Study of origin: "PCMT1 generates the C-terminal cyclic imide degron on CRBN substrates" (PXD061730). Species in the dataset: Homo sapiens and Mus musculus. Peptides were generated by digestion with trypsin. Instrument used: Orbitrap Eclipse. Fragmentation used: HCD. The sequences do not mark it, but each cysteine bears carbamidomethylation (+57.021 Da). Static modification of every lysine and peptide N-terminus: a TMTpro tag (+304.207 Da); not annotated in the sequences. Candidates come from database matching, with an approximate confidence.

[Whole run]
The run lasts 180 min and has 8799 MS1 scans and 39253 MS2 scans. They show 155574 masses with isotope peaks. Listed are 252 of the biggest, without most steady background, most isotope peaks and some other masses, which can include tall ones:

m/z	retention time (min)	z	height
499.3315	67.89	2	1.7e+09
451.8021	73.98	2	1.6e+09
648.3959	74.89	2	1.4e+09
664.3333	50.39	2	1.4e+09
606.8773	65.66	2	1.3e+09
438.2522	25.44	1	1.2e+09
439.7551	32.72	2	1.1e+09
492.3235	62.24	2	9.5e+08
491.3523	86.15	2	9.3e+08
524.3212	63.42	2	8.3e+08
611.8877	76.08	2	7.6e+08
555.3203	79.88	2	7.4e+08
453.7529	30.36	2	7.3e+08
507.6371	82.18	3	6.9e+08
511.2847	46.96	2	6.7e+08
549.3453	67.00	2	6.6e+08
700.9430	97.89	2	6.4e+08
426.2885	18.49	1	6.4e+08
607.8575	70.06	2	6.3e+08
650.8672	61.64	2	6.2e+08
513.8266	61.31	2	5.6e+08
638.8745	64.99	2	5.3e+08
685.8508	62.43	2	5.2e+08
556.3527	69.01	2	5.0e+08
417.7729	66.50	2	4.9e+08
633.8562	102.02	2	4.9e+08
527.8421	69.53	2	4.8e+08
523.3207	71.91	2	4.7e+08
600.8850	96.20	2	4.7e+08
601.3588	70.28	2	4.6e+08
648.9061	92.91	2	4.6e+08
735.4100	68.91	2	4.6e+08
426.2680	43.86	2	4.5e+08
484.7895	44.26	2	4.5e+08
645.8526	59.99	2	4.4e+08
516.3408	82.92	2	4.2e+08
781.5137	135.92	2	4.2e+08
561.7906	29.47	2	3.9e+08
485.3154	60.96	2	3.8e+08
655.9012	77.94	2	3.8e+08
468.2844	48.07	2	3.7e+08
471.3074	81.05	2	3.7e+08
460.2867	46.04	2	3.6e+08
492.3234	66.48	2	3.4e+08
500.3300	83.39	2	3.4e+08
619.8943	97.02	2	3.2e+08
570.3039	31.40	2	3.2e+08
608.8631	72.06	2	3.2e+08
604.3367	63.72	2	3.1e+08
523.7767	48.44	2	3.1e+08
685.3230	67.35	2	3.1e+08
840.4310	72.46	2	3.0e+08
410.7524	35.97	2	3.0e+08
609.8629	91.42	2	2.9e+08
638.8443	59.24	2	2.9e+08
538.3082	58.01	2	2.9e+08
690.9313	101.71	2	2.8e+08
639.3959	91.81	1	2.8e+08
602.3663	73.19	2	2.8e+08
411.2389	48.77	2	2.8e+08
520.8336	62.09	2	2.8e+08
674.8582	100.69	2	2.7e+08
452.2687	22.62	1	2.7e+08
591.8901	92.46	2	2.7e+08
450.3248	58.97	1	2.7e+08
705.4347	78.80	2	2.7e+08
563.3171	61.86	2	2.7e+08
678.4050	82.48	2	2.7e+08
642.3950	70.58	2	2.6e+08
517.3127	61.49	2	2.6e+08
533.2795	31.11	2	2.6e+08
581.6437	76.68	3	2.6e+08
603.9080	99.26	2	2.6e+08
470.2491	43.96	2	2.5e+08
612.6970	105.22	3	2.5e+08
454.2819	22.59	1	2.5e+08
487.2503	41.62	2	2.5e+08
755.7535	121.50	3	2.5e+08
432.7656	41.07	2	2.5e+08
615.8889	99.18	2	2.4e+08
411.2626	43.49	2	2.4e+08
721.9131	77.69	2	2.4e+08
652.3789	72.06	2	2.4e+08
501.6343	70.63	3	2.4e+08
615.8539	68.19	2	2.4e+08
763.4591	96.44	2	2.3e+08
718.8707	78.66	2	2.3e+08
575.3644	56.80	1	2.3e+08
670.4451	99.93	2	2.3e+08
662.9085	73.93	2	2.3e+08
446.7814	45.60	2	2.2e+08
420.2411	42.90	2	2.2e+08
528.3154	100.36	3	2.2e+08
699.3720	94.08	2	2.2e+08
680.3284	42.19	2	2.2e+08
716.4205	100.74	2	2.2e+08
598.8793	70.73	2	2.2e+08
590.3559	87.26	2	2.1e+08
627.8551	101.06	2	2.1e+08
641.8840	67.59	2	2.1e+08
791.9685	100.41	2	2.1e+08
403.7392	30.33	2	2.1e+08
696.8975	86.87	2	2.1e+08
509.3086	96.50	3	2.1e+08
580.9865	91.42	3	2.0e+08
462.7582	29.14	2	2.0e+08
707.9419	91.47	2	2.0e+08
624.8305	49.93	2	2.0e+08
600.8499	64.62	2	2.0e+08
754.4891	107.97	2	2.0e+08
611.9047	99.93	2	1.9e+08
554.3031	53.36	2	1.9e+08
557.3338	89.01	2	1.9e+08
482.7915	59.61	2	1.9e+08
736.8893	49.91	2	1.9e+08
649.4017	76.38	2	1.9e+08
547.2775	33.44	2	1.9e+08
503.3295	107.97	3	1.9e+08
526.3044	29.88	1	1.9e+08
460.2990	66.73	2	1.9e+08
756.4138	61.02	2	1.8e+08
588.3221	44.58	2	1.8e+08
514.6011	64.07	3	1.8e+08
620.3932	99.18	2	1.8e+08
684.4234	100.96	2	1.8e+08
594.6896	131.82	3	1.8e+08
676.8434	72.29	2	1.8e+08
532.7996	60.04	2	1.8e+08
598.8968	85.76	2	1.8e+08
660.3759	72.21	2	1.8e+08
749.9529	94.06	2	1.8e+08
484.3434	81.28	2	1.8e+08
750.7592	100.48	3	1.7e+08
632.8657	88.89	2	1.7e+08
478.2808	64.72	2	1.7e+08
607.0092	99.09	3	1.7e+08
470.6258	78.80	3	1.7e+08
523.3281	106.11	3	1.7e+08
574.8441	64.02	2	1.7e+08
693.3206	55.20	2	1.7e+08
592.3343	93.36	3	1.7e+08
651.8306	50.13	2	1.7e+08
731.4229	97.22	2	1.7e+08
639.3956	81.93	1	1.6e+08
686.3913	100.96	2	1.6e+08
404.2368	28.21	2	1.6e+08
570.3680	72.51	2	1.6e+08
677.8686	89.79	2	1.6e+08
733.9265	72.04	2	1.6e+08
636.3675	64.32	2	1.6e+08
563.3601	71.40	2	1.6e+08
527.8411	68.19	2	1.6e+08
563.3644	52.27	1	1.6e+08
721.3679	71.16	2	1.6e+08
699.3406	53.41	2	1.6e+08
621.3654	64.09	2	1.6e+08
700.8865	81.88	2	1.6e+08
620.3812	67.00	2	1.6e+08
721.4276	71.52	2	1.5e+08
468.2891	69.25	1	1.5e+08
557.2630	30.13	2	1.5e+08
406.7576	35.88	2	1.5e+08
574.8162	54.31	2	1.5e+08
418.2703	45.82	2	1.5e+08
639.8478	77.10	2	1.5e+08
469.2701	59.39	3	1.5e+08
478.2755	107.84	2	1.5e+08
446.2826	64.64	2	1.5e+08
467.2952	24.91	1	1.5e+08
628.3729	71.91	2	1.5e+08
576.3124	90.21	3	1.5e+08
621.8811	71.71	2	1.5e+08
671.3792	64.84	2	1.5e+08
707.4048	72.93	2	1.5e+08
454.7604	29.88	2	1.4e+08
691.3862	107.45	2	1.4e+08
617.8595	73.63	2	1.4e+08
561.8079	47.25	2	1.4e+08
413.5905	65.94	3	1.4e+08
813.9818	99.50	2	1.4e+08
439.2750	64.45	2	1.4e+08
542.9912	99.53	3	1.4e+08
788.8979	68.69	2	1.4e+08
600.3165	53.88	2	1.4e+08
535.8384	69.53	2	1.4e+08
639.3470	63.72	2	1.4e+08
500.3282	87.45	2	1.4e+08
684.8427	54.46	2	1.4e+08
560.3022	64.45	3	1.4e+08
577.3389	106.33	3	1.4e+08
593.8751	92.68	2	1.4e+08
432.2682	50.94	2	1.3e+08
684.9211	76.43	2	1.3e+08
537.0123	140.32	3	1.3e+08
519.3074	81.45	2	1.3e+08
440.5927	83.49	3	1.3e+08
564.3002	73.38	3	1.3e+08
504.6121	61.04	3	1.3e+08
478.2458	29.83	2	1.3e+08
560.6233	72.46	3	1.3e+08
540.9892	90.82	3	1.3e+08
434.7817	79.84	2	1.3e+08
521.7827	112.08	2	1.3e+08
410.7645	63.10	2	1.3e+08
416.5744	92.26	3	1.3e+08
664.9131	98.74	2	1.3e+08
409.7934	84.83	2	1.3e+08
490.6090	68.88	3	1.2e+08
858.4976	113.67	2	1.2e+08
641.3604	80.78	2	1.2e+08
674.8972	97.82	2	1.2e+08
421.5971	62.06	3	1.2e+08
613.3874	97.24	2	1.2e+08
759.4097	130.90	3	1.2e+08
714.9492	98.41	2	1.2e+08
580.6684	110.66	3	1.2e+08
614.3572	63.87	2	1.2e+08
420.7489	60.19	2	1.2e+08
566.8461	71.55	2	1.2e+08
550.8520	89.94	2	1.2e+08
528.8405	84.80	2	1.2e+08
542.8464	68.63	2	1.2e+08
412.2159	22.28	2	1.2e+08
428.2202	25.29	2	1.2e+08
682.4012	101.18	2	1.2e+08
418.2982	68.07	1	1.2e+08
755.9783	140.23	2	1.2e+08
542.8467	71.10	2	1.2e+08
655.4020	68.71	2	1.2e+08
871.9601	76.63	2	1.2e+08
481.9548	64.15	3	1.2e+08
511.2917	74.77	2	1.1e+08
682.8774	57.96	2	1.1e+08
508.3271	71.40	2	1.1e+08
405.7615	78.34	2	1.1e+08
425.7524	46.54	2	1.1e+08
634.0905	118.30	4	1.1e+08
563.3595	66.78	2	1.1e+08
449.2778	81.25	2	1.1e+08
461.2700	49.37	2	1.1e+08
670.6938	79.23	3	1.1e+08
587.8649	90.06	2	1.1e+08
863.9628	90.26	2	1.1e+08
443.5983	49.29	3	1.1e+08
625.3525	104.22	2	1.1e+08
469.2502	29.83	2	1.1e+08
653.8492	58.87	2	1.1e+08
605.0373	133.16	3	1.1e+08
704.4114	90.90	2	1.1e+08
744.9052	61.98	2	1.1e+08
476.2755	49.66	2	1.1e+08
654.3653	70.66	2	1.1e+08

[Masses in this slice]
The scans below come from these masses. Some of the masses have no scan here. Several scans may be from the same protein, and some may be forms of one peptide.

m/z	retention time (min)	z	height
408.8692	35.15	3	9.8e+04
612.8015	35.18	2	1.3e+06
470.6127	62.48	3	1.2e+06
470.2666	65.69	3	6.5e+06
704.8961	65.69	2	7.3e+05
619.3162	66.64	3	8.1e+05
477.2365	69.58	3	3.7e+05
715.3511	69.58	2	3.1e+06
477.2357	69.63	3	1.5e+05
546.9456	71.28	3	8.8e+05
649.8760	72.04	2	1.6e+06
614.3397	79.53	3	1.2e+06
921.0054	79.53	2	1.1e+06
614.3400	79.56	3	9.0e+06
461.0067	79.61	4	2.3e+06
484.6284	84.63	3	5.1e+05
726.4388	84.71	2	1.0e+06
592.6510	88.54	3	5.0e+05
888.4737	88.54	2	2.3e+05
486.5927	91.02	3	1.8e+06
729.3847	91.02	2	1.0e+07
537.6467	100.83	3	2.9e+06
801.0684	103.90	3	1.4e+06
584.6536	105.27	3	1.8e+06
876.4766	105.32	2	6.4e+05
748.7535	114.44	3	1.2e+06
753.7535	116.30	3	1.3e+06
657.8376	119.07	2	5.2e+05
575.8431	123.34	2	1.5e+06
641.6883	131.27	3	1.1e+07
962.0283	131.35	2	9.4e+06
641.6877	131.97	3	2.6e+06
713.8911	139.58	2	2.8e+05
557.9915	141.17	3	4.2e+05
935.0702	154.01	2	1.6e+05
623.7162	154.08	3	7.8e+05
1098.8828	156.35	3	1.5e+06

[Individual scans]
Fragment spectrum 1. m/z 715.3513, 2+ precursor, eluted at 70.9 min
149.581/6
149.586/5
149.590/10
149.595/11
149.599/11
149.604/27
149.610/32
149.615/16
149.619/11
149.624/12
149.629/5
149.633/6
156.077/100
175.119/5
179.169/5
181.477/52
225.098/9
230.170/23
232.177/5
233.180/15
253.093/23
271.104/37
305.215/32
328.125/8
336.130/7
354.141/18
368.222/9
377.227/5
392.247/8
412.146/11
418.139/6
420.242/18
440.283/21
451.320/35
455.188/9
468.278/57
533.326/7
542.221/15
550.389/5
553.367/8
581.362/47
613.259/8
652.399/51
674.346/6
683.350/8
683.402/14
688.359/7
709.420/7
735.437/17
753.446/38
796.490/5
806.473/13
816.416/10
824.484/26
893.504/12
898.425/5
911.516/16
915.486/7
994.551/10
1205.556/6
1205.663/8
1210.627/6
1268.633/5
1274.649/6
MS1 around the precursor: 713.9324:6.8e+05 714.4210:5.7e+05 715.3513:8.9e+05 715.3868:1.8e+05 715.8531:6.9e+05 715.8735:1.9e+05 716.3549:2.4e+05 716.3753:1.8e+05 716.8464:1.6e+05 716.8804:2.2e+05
Assignments: 156.077 (y1), 253.093 (y2-H2O), 271.104 (y2), 305.215 (intact tag), 354.141 (y3-CH4SO), 418.139 (y3), 440.283 (a1), 455.188 (y4-CH4SO), 468.278 (b1), 542.221 (y5-CH4SO), 553.367 (a2), 581.362 (b2), 613.259 (y6-CH4SO), 652.399 (b3), 683.350 (precursor-CH4SO++), 735.437 (b4-H2O), 753.446 (b4), 796.490 (a5), 806.473 (b5-H2O), 824.484 (b5), 893.504 (b6-H2O), 898.425 (y9-CH4SO), 911.516 (b6), 994.551 (b7-H2O), 1210.627 (b9-CH4SO)
Ranking:
#1 YLATASTM(ox)DH | 0.99
Source protein: Myelin basic protein (Mbp, P04370)

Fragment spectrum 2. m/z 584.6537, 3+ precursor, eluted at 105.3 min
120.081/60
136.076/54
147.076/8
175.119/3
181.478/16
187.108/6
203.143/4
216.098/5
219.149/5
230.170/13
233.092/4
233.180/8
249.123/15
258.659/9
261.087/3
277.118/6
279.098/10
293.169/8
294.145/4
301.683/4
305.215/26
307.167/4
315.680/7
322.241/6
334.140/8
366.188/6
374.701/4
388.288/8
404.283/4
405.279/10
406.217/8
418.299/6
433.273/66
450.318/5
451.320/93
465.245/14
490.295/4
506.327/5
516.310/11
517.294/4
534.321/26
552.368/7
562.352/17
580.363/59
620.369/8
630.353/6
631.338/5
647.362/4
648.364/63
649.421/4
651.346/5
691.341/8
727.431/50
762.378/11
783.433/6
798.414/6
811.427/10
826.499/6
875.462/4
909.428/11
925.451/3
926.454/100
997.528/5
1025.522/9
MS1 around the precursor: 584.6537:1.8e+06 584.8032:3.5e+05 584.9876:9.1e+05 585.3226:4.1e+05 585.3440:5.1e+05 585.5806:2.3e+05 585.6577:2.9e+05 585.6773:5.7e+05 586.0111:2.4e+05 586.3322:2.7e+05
Assignments: 120.081 (imm. F), 136.076 (imm. Y), 216.098 (internal TN), 249.123 (internal FE-CO), 277.118 (internal FE), 279.098 (internal YD), 305.215 (intact tag), 405.279 (a1), 433.273 (b1), 451.320 (y1), 506.327 (a2), 516.310 (b2-H2O), 517.294 (b2-NH3), 534.321 (b2), 562.352 (y2-H2O), 580.363 (y2), 620.369 (a3), 630.353 (b3-H2O), 631.338 (b3-NH3), 648.364 (b3), 727.431 (y3), 783.433 (a4), 811.427 (b4), 826.499 (y4), 909.428 (b5-NH3), 926.454 (b5), 997.528 (a6), 1025.522 (b6)
Ranking:
#1 QTNYDVFEK | 0.99
Source protein: Small ribosomal subunit protein uS15m (Mrps15, Q9DC71)

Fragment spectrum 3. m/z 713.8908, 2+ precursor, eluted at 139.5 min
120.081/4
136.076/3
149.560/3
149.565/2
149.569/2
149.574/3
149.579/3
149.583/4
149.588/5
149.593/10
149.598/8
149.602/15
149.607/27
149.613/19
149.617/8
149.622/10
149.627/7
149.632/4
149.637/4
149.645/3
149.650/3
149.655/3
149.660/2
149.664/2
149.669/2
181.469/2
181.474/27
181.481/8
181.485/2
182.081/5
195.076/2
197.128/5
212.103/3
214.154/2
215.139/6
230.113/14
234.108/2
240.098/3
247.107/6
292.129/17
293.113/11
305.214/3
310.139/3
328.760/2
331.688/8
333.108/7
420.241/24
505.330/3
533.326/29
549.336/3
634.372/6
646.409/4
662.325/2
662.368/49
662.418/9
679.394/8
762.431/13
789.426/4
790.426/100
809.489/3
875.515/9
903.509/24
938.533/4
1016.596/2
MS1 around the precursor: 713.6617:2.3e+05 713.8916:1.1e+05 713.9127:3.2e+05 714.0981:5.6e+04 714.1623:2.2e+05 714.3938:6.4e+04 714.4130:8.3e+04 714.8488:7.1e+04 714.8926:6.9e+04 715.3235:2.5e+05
Assignments: 136.076 (imm. Y), 182.081 (y1), 197.128 (internal LT-H2O), 212.103 (internal TQ-H2O), 215.139 (internal LT), 230.113 (internal TQ), 292.129 (y2-H2O), 293.113 (y2-NH3), 305.214 (intact tag), 310.139 (y2), 420.241 (b1), 505.330 (a2), 533.326 (b2), 634.372 (a3), 662.368 (b3), 762.431 (a4), 790.426 (b4), 875.515 (a5), 903.509 (b5), 1016.596 (b6)
Ranking:
#1 DLEQILTQY | 0.99
Source protein: Uridine-cytidine kinase 1 (Uck1, P52623)

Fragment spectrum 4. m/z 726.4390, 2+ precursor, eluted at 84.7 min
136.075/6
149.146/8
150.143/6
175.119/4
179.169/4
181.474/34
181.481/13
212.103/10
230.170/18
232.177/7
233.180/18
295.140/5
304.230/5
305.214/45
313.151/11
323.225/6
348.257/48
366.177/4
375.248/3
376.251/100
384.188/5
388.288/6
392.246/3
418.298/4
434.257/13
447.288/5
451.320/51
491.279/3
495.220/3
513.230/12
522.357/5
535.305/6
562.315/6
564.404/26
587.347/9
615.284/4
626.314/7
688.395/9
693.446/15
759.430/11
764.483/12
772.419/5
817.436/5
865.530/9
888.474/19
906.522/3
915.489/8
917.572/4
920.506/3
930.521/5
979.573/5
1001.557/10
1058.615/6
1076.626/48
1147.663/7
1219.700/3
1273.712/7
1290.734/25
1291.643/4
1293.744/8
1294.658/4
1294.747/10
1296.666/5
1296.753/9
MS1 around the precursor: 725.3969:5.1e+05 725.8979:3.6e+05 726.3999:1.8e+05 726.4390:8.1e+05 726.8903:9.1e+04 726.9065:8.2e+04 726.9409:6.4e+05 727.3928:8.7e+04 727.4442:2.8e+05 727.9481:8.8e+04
Assignments: 212.103 (internal PN), 295.140 (internal PNT-H2O), 305.214 (intact tag), 313.151 (internal PNT), 348.257 (a1), 376.251 (b1), 384.188 (internal PNTA), 451.320 (y1), 513.230 (internal PNTAE), 564.404 (y2), 587.347 (b3), 626.314 (internal PNTAEL), 688.395 (b4), 693.446 (y3), 759.430 (b5), 764.483 (y4), 865.530 (y5), 888.474 (b6), 979.573 (y6), 1001.557 (b7), 1058.615 (y7-H2O), 1076.626 (y7)
Ranking:
#1 APNTAELK | 0.99
Source protein: Transcription factor p65 (Rela, Q04207)

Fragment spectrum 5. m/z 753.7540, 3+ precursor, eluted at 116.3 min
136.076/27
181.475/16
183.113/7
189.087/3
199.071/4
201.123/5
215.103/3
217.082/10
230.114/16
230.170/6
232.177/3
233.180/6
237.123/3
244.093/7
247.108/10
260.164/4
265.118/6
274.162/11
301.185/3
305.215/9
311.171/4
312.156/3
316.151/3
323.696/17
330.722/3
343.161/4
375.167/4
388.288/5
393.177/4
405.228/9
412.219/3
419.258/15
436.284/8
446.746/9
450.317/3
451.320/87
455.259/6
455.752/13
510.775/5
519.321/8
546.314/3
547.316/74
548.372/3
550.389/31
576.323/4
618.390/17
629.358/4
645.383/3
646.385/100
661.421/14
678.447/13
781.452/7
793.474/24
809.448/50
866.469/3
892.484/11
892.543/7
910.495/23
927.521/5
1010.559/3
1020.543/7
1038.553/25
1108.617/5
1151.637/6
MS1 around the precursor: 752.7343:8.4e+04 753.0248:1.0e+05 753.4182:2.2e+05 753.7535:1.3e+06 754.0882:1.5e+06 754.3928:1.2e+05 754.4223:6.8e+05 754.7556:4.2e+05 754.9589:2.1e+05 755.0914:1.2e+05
Assignments: 136.076 (imm. Y), 183.113 (internal LS-H2O), 189.087 (internal SE-CO), 199.071 (internal SE-H2O), 201.123 (internal LS), 215.103 (internal VD), 217.082 (internal SE), 230.114 (internal TQ), 237.123 (internal YT-CO), 244.093 (internal DQ), 247.108 (internal YT-H2O), 265.118 (internal YT), 305.215 (intact tag), 316.151 (internal SEV), 343.161 (internal VDQ), 375.167 (internal YTQ-H2O), 393.177 (internal YTQ), 419.258 (b1), 451.320 (y1), 519.321 (a2), 547.316 (b2), 550.389 (y2), 618.390 (a3), 629.358 (b3-NH3), 646.385 (b3), 661.421 (y3-NH3), 678.447 (y3), 781.452 (a4), 793.474 (y4), 809.448 (b4), 892.484 (b5-H2O), 892.543 (y5), 910.495 (b5), 1010.559 (a6), 1020.543 (b6-H2O), 1038.553 (b6), 1108.617 (y7), 1151.637 (b7)
Ranking:
#1 NQVYTQLSEVDQVK | 0.99
Source protein: Melanoma inhibitory activity protein 2 (Mia2, Q91ZV0)

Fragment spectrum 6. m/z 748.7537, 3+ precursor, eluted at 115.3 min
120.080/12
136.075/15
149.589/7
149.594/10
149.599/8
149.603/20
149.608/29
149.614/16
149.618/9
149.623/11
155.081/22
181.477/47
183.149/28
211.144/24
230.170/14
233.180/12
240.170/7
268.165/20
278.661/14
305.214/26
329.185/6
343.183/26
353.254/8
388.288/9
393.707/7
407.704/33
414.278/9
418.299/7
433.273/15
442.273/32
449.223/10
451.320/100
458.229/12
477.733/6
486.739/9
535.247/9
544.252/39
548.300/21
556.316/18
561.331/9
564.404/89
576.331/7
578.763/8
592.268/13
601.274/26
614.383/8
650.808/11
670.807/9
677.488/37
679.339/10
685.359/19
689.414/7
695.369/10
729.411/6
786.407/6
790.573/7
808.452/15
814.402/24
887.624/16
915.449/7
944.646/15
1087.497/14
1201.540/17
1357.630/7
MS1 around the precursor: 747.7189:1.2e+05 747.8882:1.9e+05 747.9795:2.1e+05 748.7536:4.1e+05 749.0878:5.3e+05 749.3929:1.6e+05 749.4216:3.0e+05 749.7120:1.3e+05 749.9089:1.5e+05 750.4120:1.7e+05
Assignments: 155.081 (internal GP), 183.149 (internal PL-CO), 211.144 (internal PL), 268.165 (internal GPL), 278.661 (b2++), 305.214 (intact tag), 343.183 (b3++), 407.704 (b4++), 414.278 (a1), 442.273 (b1), 449.223 (b5-H2O++), 451.320 (y1), 458.229 (b5++), 477.733 (b6-H2O++), 486.739 (b6++), 535.247 (b7-H2O++), 544.252 (b7++), 556.316 (b2), 564.404 (y2), 592.268 (b8-H2O++), 601.274 (b8++), 650.808 (b9++), 670.807 (b10-NH3++), 677.488 (y3), 685.359 (b3), 786.407 (a4), 790.573 (y4), 814.402 (b4), 887.624 (y5), 915.449 (b5), 944.646 (y6), 1087.497 (b7), 1201.540 (b8), 1357.630 (b10)
Ranking:
#1 HNEETGDNVGPLIIK | 0.99
Source protein: CDGSH iron-sulfur domain-containing protein 1 (Cisd1, Q91WS0)

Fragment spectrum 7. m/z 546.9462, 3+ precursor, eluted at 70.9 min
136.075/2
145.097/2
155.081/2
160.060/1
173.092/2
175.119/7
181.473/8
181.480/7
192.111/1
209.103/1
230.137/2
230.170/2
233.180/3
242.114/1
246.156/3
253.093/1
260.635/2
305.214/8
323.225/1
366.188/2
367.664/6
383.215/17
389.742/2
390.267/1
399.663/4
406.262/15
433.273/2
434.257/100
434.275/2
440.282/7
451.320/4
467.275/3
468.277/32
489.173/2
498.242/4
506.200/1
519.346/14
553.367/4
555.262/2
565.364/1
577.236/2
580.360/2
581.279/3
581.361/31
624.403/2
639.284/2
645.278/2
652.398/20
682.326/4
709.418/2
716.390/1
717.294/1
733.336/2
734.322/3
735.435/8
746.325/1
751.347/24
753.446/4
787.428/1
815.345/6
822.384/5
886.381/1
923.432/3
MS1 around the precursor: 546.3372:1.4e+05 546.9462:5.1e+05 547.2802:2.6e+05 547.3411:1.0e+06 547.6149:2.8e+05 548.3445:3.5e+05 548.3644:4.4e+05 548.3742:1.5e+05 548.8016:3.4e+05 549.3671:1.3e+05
Relative to scan 1, the neutral mass is about 209.13 Da heavier. The peaks in common include scan 1's b1, b2, b3 and b4.
Assignments: 136.075 (imm. Y), 175.119 (y1), 192.111 (y3++), 242.114 (internal TAS(-h2o)), 246.156 (y2), 305.214 (intact tag), 366.188 (y3-NH3), 383.215 (y3), 399.663 (y7-NH3++), 440.282 (a1), 468.277 (b1), 498.242 (y4), 553.367 (a2), 581.279 (y5-CH4SO), 581.361 (b2), 624.403 (a3), 645.278 (y5), 652.398 (b3), 682.326 (y6-CH4SO), 735.435 (b4-H2O), 746.325 (y6), 751.347 (y7-CH4SO), 753.446 (b4), 815.345 (y7), 822.384 (y8-CH4SO), 886.381 (y8), 923.432 (y9-CH4SO)
Ranking:
#1 YLATAS(-h2o)TM(ox)DHAR | 0.85
#2 something unlisted | 0.15
Source protein: Myelin basic protein (Mbp, P04370)

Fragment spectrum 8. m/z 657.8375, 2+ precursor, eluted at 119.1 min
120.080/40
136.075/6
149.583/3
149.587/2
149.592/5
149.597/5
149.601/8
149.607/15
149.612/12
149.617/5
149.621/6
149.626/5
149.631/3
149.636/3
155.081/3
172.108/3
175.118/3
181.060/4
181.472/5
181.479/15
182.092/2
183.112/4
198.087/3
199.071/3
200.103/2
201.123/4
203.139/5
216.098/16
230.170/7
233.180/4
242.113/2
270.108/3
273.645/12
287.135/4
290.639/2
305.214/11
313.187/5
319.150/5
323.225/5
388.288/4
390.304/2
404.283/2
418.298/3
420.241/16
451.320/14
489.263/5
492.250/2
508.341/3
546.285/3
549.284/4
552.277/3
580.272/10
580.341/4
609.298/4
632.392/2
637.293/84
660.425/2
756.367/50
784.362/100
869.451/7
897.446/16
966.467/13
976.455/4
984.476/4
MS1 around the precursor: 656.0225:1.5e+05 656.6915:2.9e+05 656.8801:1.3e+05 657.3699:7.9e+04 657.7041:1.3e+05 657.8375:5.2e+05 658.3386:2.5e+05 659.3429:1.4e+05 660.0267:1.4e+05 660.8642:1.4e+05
Assignments: 120.080 (imm. F), 172.108 (internal QA-CO), 183.112 (internal LS-H2O), 198.087 (internal SQ-H2O), 200.103 (internal QA), 201.123 (internal LS), 203.139 (y2), 216.098 (internal SQ), 287.135 (internal SQA), 305.214 (intact tag), 313.187 (y3-H2O), 420.241 (b1), 552.277 (a2), 580.272 (b2), 609.298 (a3), 637.293 (b3), 756.367 (a4), 784.362 (b4), 869.451 (a5), 897.446 (b5), 966.467 (b6-H2O), 984.476 (b6)
Ranking:
#1 DCGFLSQAL | 0.99
Source protein: Disks large homolog 4 (Dlg4, Q62108)

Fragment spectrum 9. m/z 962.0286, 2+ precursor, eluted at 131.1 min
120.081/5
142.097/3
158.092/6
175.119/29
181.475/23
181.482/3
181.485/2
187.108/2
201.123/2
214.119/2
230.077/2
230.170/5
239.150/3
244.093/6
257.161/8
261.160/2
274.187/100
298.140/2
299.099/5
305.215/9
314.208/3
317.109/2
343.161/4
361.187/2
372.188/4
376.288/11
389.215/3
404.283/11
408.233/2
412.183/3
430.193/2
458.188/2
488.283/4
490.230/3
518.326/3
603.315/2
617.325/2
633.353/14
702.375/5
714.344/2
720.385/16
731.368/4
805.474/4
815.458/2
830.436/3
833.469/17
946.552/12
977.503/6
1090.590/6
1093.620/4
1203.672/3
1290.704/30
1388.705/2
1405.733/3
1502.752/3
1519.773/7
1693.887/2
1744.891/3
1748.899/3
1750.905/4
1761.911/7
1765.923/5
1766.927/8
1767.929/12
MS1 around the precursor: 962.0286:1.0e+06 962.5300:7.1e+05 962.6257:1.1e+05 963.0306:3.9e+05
Assignments: 120.081 (imm. F), 158.092 (y1-NH3), 175.119 (y1), 201.123 (internal SI), 214.119 (internal VN), 230.077 (internal ND), 244.093 (internal NE), 257.161 (y2-NH3), 261.160 (internal LF), 274.187 (y2), 299.099 (internal NDS-H2O), 305.215 (intact tag), 314.208 (internal SIL), 317.109 (internal NDS), 343.161 (internal VNE), 361.187 (internal FVN), 372.188 (y3-NH3), 376.288 (a1), 389.215 (y3), 404.283 (b1), 430.193 (internal NDSI), 458.188 (internal NEVD), 488.283 (y4), 490.230 (internal FVNE), 518.326 (b2), 617.325 (y5), 633.353 (b3), 702.375 (b4-H2O), 714.344 (y6-NH3), 720.385 (b4), 731.368 (y6), 805.474 (a5), 815.458 (b5-H2O), 830.436 (y7), 833.469 (b5), 946.552 (b6), 977.503 (y8), 1090.590 (y9), 1093.620 (b7), 1203.672 (y10), 1290.704 (y11), 1388.705 (y12-NH3), 1405.733 (y12), 1502.752 (y13-NH3), 1519.773 (y13)
Ranking:
#1 VNDSILFVNEVDVR | 0.99
Source protein: Disks large homolog 4 (Dlg4, Q62108)

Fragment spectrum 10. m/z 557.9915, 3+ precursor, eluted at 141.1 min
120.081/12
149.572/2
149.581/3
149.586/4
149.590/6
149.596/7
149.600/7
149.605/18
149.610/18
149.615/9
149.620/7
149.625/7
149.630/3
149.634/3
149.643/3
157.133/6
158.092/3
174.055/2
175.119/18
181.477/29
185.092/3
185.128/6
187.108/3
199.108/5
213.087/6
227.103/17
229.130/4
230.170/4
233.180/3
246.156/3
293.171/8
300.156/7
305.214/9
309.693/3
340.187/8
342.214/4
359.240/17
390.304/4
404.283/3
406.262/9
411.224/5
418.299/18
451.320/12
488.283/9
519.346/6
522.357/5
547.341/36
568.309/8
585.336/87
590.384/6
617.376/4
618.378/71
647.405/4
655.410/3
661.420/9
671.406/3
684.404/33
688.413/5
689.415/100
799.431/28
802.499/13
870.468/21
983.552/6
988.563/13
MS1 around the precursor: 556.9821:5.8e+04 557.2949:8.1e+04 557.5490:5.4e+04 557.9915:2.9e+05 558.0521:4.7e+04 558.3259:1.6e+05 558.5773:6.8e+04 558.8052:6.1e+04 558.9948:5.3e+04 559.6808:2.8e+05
Assignments: 157.133 (internal AL-CO), 158.092 (y1-NH3), 175.119 (y1), 185.128 (internal AL), 199.108 (internal PE-CO), 227.103 (internal PE), 229.130 (y2-NH3), 246.156 (y2), 293.171 (y5++), 300.156 (internal LAD), 305.214 (intact tag), 340.187 (internal PEL), 342.214 (y3-NH3), 359.240 (y3), 390.304 (a1), 411.224 (internal PELA), 418.299 (b1), 488.283 (y4), 519.346 (a2), 547.341 (b2), 568.309 (y5-NH3), 585.336 (y5), 590.384 (a3), 618.378 (b3), 661.420 (a4), 671.406 (b4-H2O), 684.404 (y6), 689.415 (b4), 799.431 (y7), 802.499 (b5), 870.468 (y8), 983.552 (y9), 988.563 (b7)
Ranking:
#1 LEAALADVPELAR | 0.99
Source protein: 1,4-alpha-glucan-branching enzyme (Gbe1, Q9D6Y9)

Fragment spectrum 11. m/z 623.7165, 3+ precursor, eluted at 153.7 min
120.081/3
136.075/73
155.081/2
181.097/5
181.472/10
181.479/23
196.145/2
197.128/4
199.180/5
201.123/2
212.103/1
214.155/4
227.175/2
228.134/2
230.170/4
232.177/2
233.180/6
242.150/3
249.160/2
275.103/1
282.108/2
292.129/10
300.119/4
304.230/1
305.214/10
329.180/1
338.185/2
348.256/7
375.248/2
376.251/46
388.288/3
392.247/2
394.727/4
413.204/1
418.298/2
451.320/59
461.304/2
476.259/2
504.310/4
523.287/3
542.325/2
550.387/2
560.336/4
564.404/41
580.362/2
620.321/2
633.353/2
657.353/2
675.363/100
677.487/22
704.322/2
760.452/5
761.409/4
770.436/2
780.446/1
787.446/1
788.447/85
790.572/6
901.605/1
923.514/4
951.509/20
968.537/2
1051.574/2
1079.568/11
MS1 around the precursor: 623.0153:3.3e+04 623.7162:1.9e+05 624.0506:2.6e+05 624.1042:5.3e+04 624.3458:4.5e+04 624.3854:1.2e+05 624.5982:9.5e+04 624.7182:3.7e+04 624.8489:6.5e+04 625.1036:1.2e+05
Assignments: 136.075 (imm. Y), 199.180 (internal II-CO), 214.155 (internal QI-CO), 227.175 (internal II), 242.150 (internal QI), 282.108 (internal PSD-H2O), 292.129 (internal YQ), 300.119 (internal PSD), 305.214 (intact tag), 348.256 (a1), 376.251 (b1), 413.204 (internal PSDL), 451.320 (y1), 542.325 (b3-H2O), 560.336 (b3), 564.404 (y2), 657.353 (b4-H2O), 675.363 (b4), 677.487 (y3), 704.322 (internal PSDLYQ), 760.452 (a5), 770.436 (b5-H2O), 788.447 (b5), 790.572 (y4), 901.605 (y5-NH3), 923.514 (a6), 951.509 (b6), 1051.574 (a7), 1079.568 (b7)
Ranking:
#1 APSDLYQIILK | 0.99
Source protein: Calpain-1 catalytic subunit (Capn1, O35350)

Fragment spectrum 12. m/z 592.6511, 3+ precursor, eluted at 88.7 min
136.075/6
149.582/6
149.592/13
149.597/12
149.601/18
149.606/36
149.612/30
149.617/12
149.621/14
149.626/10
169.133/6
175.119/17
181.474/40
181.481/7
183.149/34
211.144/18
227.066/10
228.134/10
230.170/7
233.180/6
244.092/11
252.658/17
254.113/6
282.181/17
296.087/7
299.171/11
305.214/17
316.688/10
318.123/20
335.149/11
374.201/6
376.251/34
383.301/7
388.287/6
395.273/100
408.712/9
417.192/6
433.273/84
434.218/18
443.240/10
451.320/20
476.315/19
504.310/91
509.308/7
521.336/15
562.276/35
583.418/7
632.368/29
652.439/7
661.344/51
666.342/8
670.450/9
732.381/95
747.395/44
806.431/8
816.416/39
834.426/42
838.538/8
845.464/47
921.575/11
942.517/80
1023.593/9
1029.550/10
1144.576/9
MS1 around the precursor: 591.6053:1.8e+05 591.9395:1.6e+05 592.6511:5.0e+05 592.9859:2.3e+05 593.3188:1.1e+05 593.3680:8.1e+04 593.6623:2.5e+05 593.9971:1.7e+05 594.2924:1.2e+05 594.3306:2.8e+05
Assignments: 175.119 (y1), 183.149 (internal PL-CO), 211.144 (internal PL), 228.134 (internal VQ), 244.092 (internal QD), 282.181 (internal PLA), 299.171 (internal AVQ), 305.214 (intact tag), 318.123 (y2-NH3), 335.149 (y2), 376.251 (b1), 417.192 (y3-NH3), 433.273 (b2), 434.218 (y3), 476.315 (a3), 504.310 (b3), 509.308 (internal PLAVQ), 562.276 (y4), 632.368 (b4), 661.344 (y5), 732.381 (y6), 747.395 (b5), 806.431 (a6), 816.416 (b6-H2O), 834.426 (b6), 845.464 (y7), 942.517 (y8), 1029.550 (y9), 1144.576 (y10)
Ranking:
#1 AGAQDSPLAVQVCR | 0.99
Source protein: Growth factor receptor-bound protein 14 (Grb14, Q9JLM9)

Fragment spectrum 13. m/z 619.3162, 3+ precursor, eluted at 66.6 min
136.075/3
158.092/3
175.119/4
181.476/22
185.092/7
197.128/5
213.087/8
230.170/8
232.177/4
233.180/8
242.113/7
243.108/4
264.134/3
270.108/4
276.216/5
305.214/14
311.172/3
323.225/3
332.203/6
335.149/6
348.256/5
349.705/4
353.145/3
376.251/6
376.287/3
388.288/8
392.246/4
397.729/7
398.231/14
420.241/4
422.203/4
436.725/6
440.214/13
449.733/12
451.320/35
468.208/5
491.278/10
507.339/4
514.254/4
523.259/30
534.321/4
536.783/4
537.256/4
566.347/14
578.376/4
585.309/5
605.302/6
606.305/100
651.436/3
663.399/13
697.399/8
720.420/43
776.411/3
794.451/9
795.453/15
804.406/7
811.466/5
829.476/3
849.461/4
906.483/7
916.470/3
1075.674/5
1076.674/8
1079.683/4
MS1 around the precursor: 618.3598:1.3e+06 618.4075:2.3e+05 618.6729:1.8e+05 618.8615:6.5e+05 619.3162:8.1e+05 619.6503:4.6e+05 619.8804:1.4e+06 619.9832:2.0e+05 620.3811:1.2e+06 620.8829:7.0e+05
Assignments: no ion series assigned
Ranking: none found

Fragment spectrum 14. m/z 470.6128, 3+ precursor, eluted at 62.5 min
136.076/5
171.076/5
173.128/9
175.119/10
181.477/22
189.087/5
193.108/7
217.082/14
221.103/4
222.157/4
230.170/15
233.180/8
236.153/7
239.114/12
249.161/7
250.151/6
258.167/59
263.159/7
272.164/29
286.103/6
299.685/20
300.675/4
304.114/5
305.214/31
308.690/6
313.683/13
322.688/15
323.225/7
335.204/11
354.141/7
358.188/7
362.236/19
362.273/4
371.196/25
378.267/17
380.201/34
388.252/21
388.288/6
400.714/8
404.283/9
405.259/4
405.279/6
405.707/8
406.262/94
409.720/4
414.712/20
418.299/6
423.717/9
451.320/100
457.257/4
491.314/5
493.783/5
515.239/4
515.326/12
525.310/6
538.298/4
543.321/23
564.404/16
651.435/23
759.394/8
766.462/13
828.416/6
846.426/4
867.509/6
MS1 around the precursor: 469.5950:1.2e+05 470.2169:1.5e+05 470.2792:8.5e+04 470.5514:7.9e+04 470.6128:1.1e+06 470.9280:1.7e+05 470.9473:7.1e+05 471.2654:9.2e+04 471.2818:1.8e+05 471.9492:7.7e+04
Assignments: 189.087 (internal TD-CO), 217.082 (internal TD), 221.103 (internal HT-H2O), 239.114 (internal HT), 263.159 (b2-H2O++), 272.164 (b2++), 286.103 (internal TDS-H2O), 304.114 (internal TDS), 305.214 (intact tag), 313.683 (b3-H2O++), 322.688 (b3++), 354.141 (internal HTD), 371.196 (b4-H2O++), 378.267 (a1), 380.201 (b4++), 406.262 (b1), 414.712 (b5-H2O++), 423.717 (b5++), 451.320 (y1), 493.783 (y6-H2O++), 515.326 (a2), 525.310 (b2-H2O), 543.321 (b2), 564.404 (y2), 651.435 (y3), 759.394 (b4), 766.462 (y4), 828.416 (b5-H2O), 846.426 (b5), 867.509 (y5)
Ranking:
#1 THTDSIK | 0.99
Source protein: Eukaryotic translation initiation factor 4E type 2 (Eif4e2, Q8BMB3)

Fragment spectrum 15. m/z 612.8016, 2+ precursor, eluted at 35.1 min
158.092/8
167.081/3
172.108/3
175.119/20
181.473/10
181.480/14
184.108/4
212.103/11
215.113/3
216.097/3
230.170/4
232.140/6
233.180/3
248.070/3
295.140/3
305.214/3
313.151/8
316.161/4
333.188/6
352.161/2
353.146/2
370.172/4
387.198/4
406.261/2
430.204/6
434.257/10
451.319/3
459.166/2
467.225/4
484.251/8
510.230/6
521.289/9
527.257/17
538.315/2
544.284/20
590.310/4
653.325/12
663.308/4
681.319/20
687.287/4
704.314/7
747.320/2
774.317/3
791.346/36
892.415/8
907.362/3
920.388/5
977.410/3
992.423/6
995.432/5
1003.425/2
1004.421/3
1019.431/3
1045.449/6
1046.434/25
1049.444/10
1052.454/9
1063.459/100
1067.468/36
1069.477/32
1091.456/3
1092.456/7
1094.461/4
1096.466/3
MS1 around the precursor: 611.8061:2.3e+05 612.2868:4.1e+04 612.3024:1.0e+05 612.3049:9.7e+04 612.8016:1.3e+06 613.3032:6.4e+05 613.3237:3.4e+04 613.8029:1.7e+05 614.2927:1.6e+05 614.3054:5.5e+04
Assignments: 158.092 (y1-NH3), 175.119 (y1), 215.113 (y2-NH3), 232.140 (y2), 295.140 (internal PNT-H2O), 305.214 (intact tag), 313.151 (internal PNT), 316.161 (y3-NH3), 333.188 (y3), 370.172 (internal PNTG), 406.261 (a1), 430.204 (y4-NH3), 434.257 (b1), 459.166 (internal SCPN), 521.289 (b2), 527.257 (y5-NH3), 544.284 (y5), 653.325 (a3), 663.308 (b3-H2O), 681.319 (b3), 687.287 (y6-NH3), 704.314 (y6), 774.317 (y7-NH3), 791.346 (y7), 892.415 (b5)
Ranking:
#1 ESCPNTGR | 0.99
Source protein: Histone-lysine N-methyltransferase NSD2 (Nsd2, Q8BVE8)

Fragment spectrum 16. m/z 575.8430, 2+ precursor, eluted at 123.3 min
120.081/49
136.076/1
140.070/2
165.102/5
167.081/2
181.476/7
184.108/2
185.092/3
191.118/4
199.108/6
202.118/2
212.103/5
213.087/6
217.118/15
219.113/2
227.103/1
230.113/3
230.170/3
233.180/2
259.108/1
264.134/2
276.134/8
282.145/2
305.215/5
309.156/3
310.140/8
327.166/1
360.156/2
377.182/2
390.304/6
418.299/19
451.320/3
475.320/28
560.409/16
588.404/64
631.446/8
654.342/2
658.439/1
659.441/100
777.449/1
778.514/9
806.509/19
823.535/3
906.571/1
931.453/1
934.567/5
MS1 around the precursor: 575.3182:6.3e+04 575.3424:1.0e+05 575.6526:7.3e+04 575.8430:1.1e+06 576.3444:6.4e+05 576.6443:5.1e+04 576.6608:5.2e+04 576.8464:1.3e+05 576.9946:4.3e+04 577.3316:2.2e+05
Assignments: 120.081 (imm. F), 191.118 (internal AF-CO), 199.108 (y2-H2O), 202.118 (internal QT-CO), 212.103 (internal QT-H2O), 217.118 (y2), 219.113 (internal AF), 230.113 (internal QT), 276.134 (internal FQ), 305.215 (intact tag), 327.166 (y3-H2O), 377.182 (internal FQT), 390.304 (a1), 418.299 (b1), 475.320 (b2), 560.409 (a3), 588.404 (b3), 631.446 (a4), 659.441 (b4), 778.514 (a5), 806.509 (b5), 906.571 (a6), 934.567 (b6)
Ranking:
#1 LGLAFQTP | 0.99
Source protein: Non-lysosomal glucosylceramidase (Gba2, Q69ZF3)

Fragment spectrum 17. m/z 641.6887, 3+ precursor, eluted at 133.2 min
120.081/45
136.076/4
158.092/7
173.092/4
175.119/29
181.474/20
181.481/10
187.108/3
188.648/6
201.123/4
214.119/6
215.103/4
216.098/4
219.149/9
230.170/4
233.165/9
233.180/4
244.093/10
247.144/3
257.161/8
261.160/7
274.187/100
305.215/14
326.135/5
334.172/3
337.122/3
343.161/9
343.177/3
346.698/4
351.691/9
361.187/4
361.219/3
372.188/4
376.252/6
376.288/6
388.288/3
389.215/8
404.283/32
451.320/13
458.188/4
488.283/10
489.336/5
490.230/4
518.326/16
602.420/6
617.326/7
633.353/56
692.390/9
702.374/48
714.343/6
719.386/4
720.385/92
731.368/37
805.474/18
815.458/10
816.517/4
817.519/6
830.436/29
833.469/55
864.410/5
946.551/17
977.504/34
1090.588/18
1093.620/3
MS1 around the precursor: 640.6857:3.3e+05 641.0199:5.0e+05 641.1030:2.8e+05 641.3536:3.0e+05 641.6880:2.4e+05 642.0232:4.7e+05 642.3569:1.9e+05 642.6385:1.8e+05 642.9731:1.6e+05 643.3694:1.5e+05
Same neutral mass as scan 9, at another charge, but 2 min later. Recurring here: that scan's y2, y3, y4, y5, y6, y7, y8 and y9.
Assignments: 120.081 (imm. F), 158.092 (y1-NH3), 175.119 (y1), 187.108 (internal VD-CO), 201.123 (internal SI), 214.119 (internal VN), 215.103 (internal VD), 216.098 (internal NE-CO), 219.149 (internal FV-CO), 233.165 (internal LF-CO), 244.093 (internal NE), 247.144 (internal FV), 257.161 (y2-NH3), 261.160 (internal LF), 274.187 (y2), 305.215 (intact tag), 343.161 (internal VNE), 361.187 (internal FVN), 372.188 (y3-NH3), 376.288 (a1), 389.215 (y3), 404.283 (b1), 458.188 (internal NEVD), 488.283 (y4), 490.230 (internal FVNE), 518.326 (b2), 617.326 (y5), 633.353 (b3), 692.390 (a4), 702.374 (b4-H2O), 714.343 (y6-NH3), 720.385 (b4), 731.368 (y6), 805.474 (a5), 815.458 (b5-H2O), 830.436 (y7), 833.469 (b5), 946.551 (b6), 977.504 (y8), 1090.588 (y9), 1093.620 (b7)
Ranking:
#1 VNDSILFVNEVDVR | 0.99
Source protein: Disks large homolog 4 (Dlg4, Q62108)

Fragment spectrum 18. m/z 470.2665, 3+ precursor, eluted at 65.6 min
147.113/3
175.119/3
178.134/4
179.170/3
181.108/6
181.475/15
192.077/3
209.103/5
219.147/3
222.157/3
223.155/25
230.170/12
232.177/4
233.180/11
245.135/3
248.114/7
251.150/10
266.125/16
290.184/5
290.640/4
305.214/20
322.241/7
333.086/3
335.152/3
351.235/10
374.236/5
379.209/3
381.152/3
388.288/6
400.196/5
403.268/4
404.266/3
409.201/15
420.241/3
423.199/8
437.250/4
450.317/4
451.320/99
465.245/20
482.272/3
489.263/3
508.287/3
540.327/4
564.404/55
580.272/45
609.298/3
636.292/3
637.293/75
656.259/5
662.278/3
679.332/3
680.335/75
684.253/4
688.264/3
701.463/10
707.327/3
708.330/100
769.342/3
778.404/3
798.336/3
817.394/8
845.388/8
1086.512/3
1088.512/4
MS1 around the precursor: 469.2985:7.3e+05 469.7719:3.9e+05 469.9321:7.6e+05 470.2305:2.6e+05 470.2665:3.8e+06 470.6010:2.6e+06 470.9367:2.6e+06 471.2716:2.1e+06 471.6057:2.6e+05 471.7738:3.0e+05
Assignments: 181.108 (internal AH-CO), 209.103 (internal AH), 223.155 (internal HI-CO), 251.150 (internal HI), 266.125 (internal GAH), 305.214 (intact tag), 351.235 (y3++), 379.209 (internal GAHI), 381.152 (internal DGAH), 423.199 (b5++), 437.250 (a1), 451.320 (y1), 465.245 (b1), 564.404 (y2), 580.272 (b2), 609.298 (a3), 637.293 (b3), 680.335 (a4), 701.463 (y3), 708.330 (b4), 817.394 (a5), 845.388 (b5)
Ranking:
#1 CDGAHIK | 0.99
Source protein: CDGSH iron-sulfur domain-containing protein 1 (Cisd1, Q91WS0)

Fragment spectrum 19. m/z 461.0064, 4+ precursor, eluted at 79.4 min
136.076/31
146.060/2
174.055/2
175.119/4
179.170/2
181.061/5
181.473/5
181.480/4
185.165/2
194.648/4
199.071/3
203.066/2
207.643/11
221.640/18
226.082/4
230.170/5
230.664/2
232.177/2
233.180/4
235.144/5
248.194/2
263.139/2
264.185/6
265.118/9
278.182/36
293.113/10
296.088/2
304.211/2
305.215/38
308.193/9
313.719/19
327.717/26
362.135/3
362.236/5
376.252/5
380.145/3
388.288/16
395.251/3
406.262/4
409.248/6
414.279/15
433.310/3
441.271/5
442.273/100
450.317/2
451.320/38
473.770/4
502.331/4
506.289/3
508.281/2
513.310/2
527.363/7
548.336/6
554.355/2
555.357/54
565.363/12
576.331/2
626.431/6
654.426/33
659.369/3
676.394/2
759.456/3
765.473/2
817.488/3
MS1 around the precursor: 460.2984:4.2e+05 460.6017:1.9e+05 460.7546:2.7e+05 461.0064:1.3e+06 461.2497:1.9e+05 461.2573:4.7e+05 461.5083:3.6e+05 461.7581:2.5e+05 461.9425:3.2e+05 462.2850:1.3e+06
Assignments: 136.076 (imm. Y), 203.066 (internal SD), 221.640 (b1++), 235.144 (internal VY-CO), 263.139 (internal VY), 265.118 (internal YE-CO), 278.182 (b2++), 293.113 (internal YE), 305.215 (intact tag), 327.717 (b3++), 362.135 (internal YES-H2O), 380.145 (internal YES), 409.248 (b4++), 414.279 (a1), 433.310 (y1-H2O), 442.273 (b1), 451.320 (y1), 473.770 (b5++), 508.281 (b6-H2O++), 527.363 (a2), 548.336 (y2-NH3), 555.357 (b2), 565.363 (y2), 626.431 (a3), 654.426 (b3), 676.394 (y3-NH3), 817.488 (b4)
Ranking:
#1 HLVYESDQNK | 0.99
Source protein: Calumenin (Calu, O35887)

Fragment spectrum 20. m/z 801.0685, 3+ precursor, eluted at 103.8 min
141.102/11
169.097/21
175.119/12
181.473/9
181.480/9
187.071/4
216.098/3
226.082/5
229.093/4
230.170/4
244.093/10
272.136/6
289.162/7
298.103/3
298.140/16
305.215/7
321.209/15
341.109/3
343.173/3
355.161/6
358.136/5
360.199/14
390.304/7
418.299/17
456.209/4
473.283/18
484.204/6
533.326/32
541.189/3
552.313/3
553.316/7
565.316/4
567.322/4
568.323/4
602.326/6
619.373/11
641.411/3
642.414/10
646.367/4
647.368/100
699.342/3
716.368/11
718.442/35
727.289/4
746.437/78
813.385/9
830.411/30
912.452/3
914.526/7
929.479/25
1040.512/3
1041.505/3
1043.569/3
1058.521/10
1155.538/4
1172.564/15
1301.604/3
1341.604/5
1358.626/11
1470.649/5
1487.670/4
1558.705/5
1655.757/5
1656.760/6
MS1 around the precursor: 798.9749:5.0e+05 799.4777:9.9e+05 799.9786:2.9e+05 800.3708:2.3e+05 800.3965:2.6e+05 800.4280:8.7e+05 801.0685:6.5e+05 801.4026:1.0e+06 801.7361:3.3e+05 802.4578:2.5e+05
Assignments: 141.102 (internal PA-CO), 169.097 (internal PA), 175.119 (y1), 187.071 (internal EG), 216.098 (internal EN-CO), 226.082 (internal EN-H2O), 229.093 (internal NN), 244.093 (internal EN), 272.136 (y2-NH3), 289.162 (y2), 298.140 (internal PAE), 305.215 (intact tag), 343.173 (y3-NH3), 355.161 (internal PAEG), 358.136 (internal NNE), 360.199 (y3), 390.304 (a1), 418.299 (b1), 473.283 (y4), 484.204 (internal PAEGE), 533.326 (b2), 602.326 (y5), 619.373 (a3), 647.368 (b3), 699.342 (y6-NH3), 716.368 (y6), 718.442 (a4), 746.437 (b4), 813.385 (y7-NH3), 830.411 (y7), 912.452 (y8-NH3), 914.526 (b6), 929.479 (y8), 1040.512 (y9-H2O), 1041.505 (y9-NH3), 1043.569 (b7), 1058.521 (y9), 1155.538 (y10-NH3), 1172.564 (y10), 1301.604 (y11), 1341.604 (y12-NH3), 1358.626 (y12), 1470.649 (y13-NH3), 1487.670 (y13), 1558.705 (y14), 1655.757 (y15), 1656.760 (y15 isotope)
Ranking:
#1 IN(deam)NVPAEGENEVNNELANR | 0.95
Source protein: CYFIP-related Rac1 interactor B (Cyrib, Q921M7)

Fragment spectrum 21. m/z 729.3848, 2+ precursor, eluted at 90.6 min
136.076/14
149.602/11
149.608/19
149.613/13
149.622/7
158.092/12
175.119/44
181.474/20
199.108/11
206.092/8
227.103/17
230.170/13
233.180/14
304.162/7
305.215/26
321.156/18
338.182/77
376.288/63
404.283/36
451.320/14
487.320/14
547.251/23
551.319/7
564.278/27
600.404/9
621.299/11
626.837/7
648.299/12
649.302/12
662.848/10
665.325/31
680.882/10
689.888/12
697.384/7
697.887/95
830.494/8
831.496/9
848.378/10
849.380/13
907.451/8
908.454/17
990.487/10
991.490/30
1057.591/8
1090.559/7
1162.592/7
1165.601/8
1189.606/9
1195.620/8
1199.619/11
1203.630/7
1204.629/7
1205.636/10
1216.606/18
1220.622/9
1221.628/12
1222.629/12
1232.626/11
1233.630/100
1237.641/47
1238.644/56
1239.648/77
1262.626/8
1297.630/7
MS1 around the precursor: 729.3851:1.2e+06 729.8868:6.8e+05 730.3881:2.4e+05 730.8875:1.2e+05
Assignments: 136.076 (imm. Y), 158.092 (y1-NH3), 175.119 (y1), 305.215 (intact tag), 321.156 (y2-NH3), 338.182 (y2), 376.288 (a1), 404.283 (b1), 487.320 (b2-CH4SO), 547.251 (y4-NH3), 551.319 (b2), 564.278 (y4), 600.404 (b3-CH4SO), 648.299 (y5-NH3), 665.325 (y5), 697.384 (precursor-CH4SO++), 830.494 (b5-CH4SO), 907.451 (y7), 990.487 (y8-CH4SO)
Ranking:
#1 VM(ox)LETPEYR | 0.99
Source protein: CYFIP-related Rac1 interactor B (Cyrib, Q921M7) (or a close relative)

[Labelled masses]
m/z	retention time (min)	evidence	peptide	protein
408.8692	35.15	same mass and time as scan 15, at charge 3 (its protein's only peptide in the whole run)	ESCPNTGR	Nsd2 (rests on one peptide)
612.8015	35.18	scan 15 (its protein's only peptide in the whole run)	ESCPNTGR	Nsd2 (rests on one peptide)
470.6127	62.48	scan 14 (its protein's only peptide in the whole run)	THTDSIK	Eif4e2 (rests on one peptide)
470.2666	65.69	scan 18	CDGAHIK	Cisd1
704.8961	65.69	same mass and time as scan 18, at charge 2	CDGAHIK	Cisd1
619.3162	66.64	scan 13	unknown	-
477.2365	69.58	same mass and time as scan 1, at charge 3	YLATASTM(ox)DH	Mbp
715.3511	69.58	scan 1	YLATASTM(ox)DH	Mbp
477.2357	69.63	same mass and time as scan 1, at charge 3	YLATASTM(ox)DH	Mbp
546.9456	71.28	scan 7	YLATAS(-h2o)TM(ox)DHAR	Mbp
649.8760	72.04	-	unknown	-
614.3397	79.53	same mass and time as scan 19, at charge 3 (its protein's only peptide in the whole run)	HLVYESDQNK	Calu (rests on one peptide)
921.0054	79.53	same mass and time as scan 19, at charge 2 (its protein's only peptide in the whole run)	HLVYESDQNK	Calu (rests on one peptide)
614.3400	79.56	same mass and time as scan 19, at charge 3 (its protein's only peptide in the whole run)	HLVYESDQNK	Calu (rests on one peptide)
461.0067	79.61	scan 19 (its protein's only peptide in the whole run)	HLVYESDQNK	Calu (rests on one peptide)
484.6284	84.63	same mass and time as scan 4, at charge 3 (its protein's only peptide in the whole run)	APNTAELK	Rela (rests on one peptide)
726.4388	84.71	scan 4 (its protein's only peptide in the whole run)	APNTAELK	Rela (rests on one peptide)
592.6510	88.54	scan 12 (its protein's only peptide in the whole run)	AGAQDSPLAVQVCR	Grb14 (rests on one peptide)
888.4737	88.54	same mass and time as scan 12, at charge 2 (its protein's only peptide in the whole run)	AGAQDSPLAVQVCR	Grb14 (rests on one peptide)
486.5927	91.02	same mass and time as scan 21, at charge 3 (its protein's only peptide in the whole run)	VM(ox)LETPEYR	Cyrib (or a close relative) (rests on one peptide)
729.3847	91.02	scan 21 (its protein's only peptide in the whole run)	VM(ox)LETPEYR	Cyrib (or a close relative) (rests on one peptide)
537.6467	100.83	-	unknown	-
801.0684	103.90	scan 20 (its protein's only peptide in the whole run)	IN(deam)NVPAEGENEVNNELANR	Cyrib (rests on one peptide)
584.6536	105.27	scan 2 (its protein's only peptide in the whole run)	QTNYDVFEK	Mrps15 (rests on one peptide)
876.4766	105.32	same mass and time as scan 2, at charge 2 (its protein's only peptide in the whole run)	QTNYDVFEK	Mrps15 (rests on one peptide)
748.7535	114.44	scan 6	HNEETGDNVGPLIIK	Cisd1
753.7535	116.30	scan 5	NQVYTQLSEVDQVK	Mia2
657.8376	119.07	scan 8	DCGFLSQAL	Dlg4
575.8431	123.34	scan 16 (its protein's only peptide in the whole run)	LGLAFQTP	Gba2 (rests on one peptide)
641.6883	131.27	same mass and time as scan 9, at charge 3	VNDSILFVNEVDVR	Dlg4
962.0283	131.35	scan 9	VNDSILFVNEVDVR	Dlg4
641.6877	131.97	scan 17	VNDSILFVNEVDVR	Dlg4
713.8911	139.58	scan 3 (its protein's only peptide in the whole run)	DLEQILTQY	Uck1 (rests on one peptide)
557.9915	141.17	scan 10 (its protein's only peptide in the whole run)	LEAALADVPELAR	Gbe1 (rests on one peptide)
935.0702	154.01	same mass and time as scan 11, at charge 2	APSDLYQIILK	Capn1
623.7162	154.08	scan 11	APSDLYQIILK	Capn1
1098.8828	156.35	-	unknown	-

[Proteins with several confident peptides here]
- Scans 1 and 7: 2 peptides of Myelin basic protein (Mbp, P04370). These scans cover residues 146-157 of its 250 residues.
- Scans 6 and 18: 2 peptides of CDGSH iron-sulfur domain-containing protein 1 (Cisd1, Q91WS0). These scans cover residues 83-104 of its 108 residues.
- Scans 8, 9 and 17: 2 peptides of Disks large homolog 4 (Dlg4, Q62108). These scans cover residues 113-126 and 444-452 of its 724 residues.
- Scans 20 and 21: 2 peptides of CYFIP-related Rac1 interactor B (Cyrib, Q921M7). These scans cover residues 168-186 and 233-241 of its 324 residues. 1 of the peptides could also come from a close relative.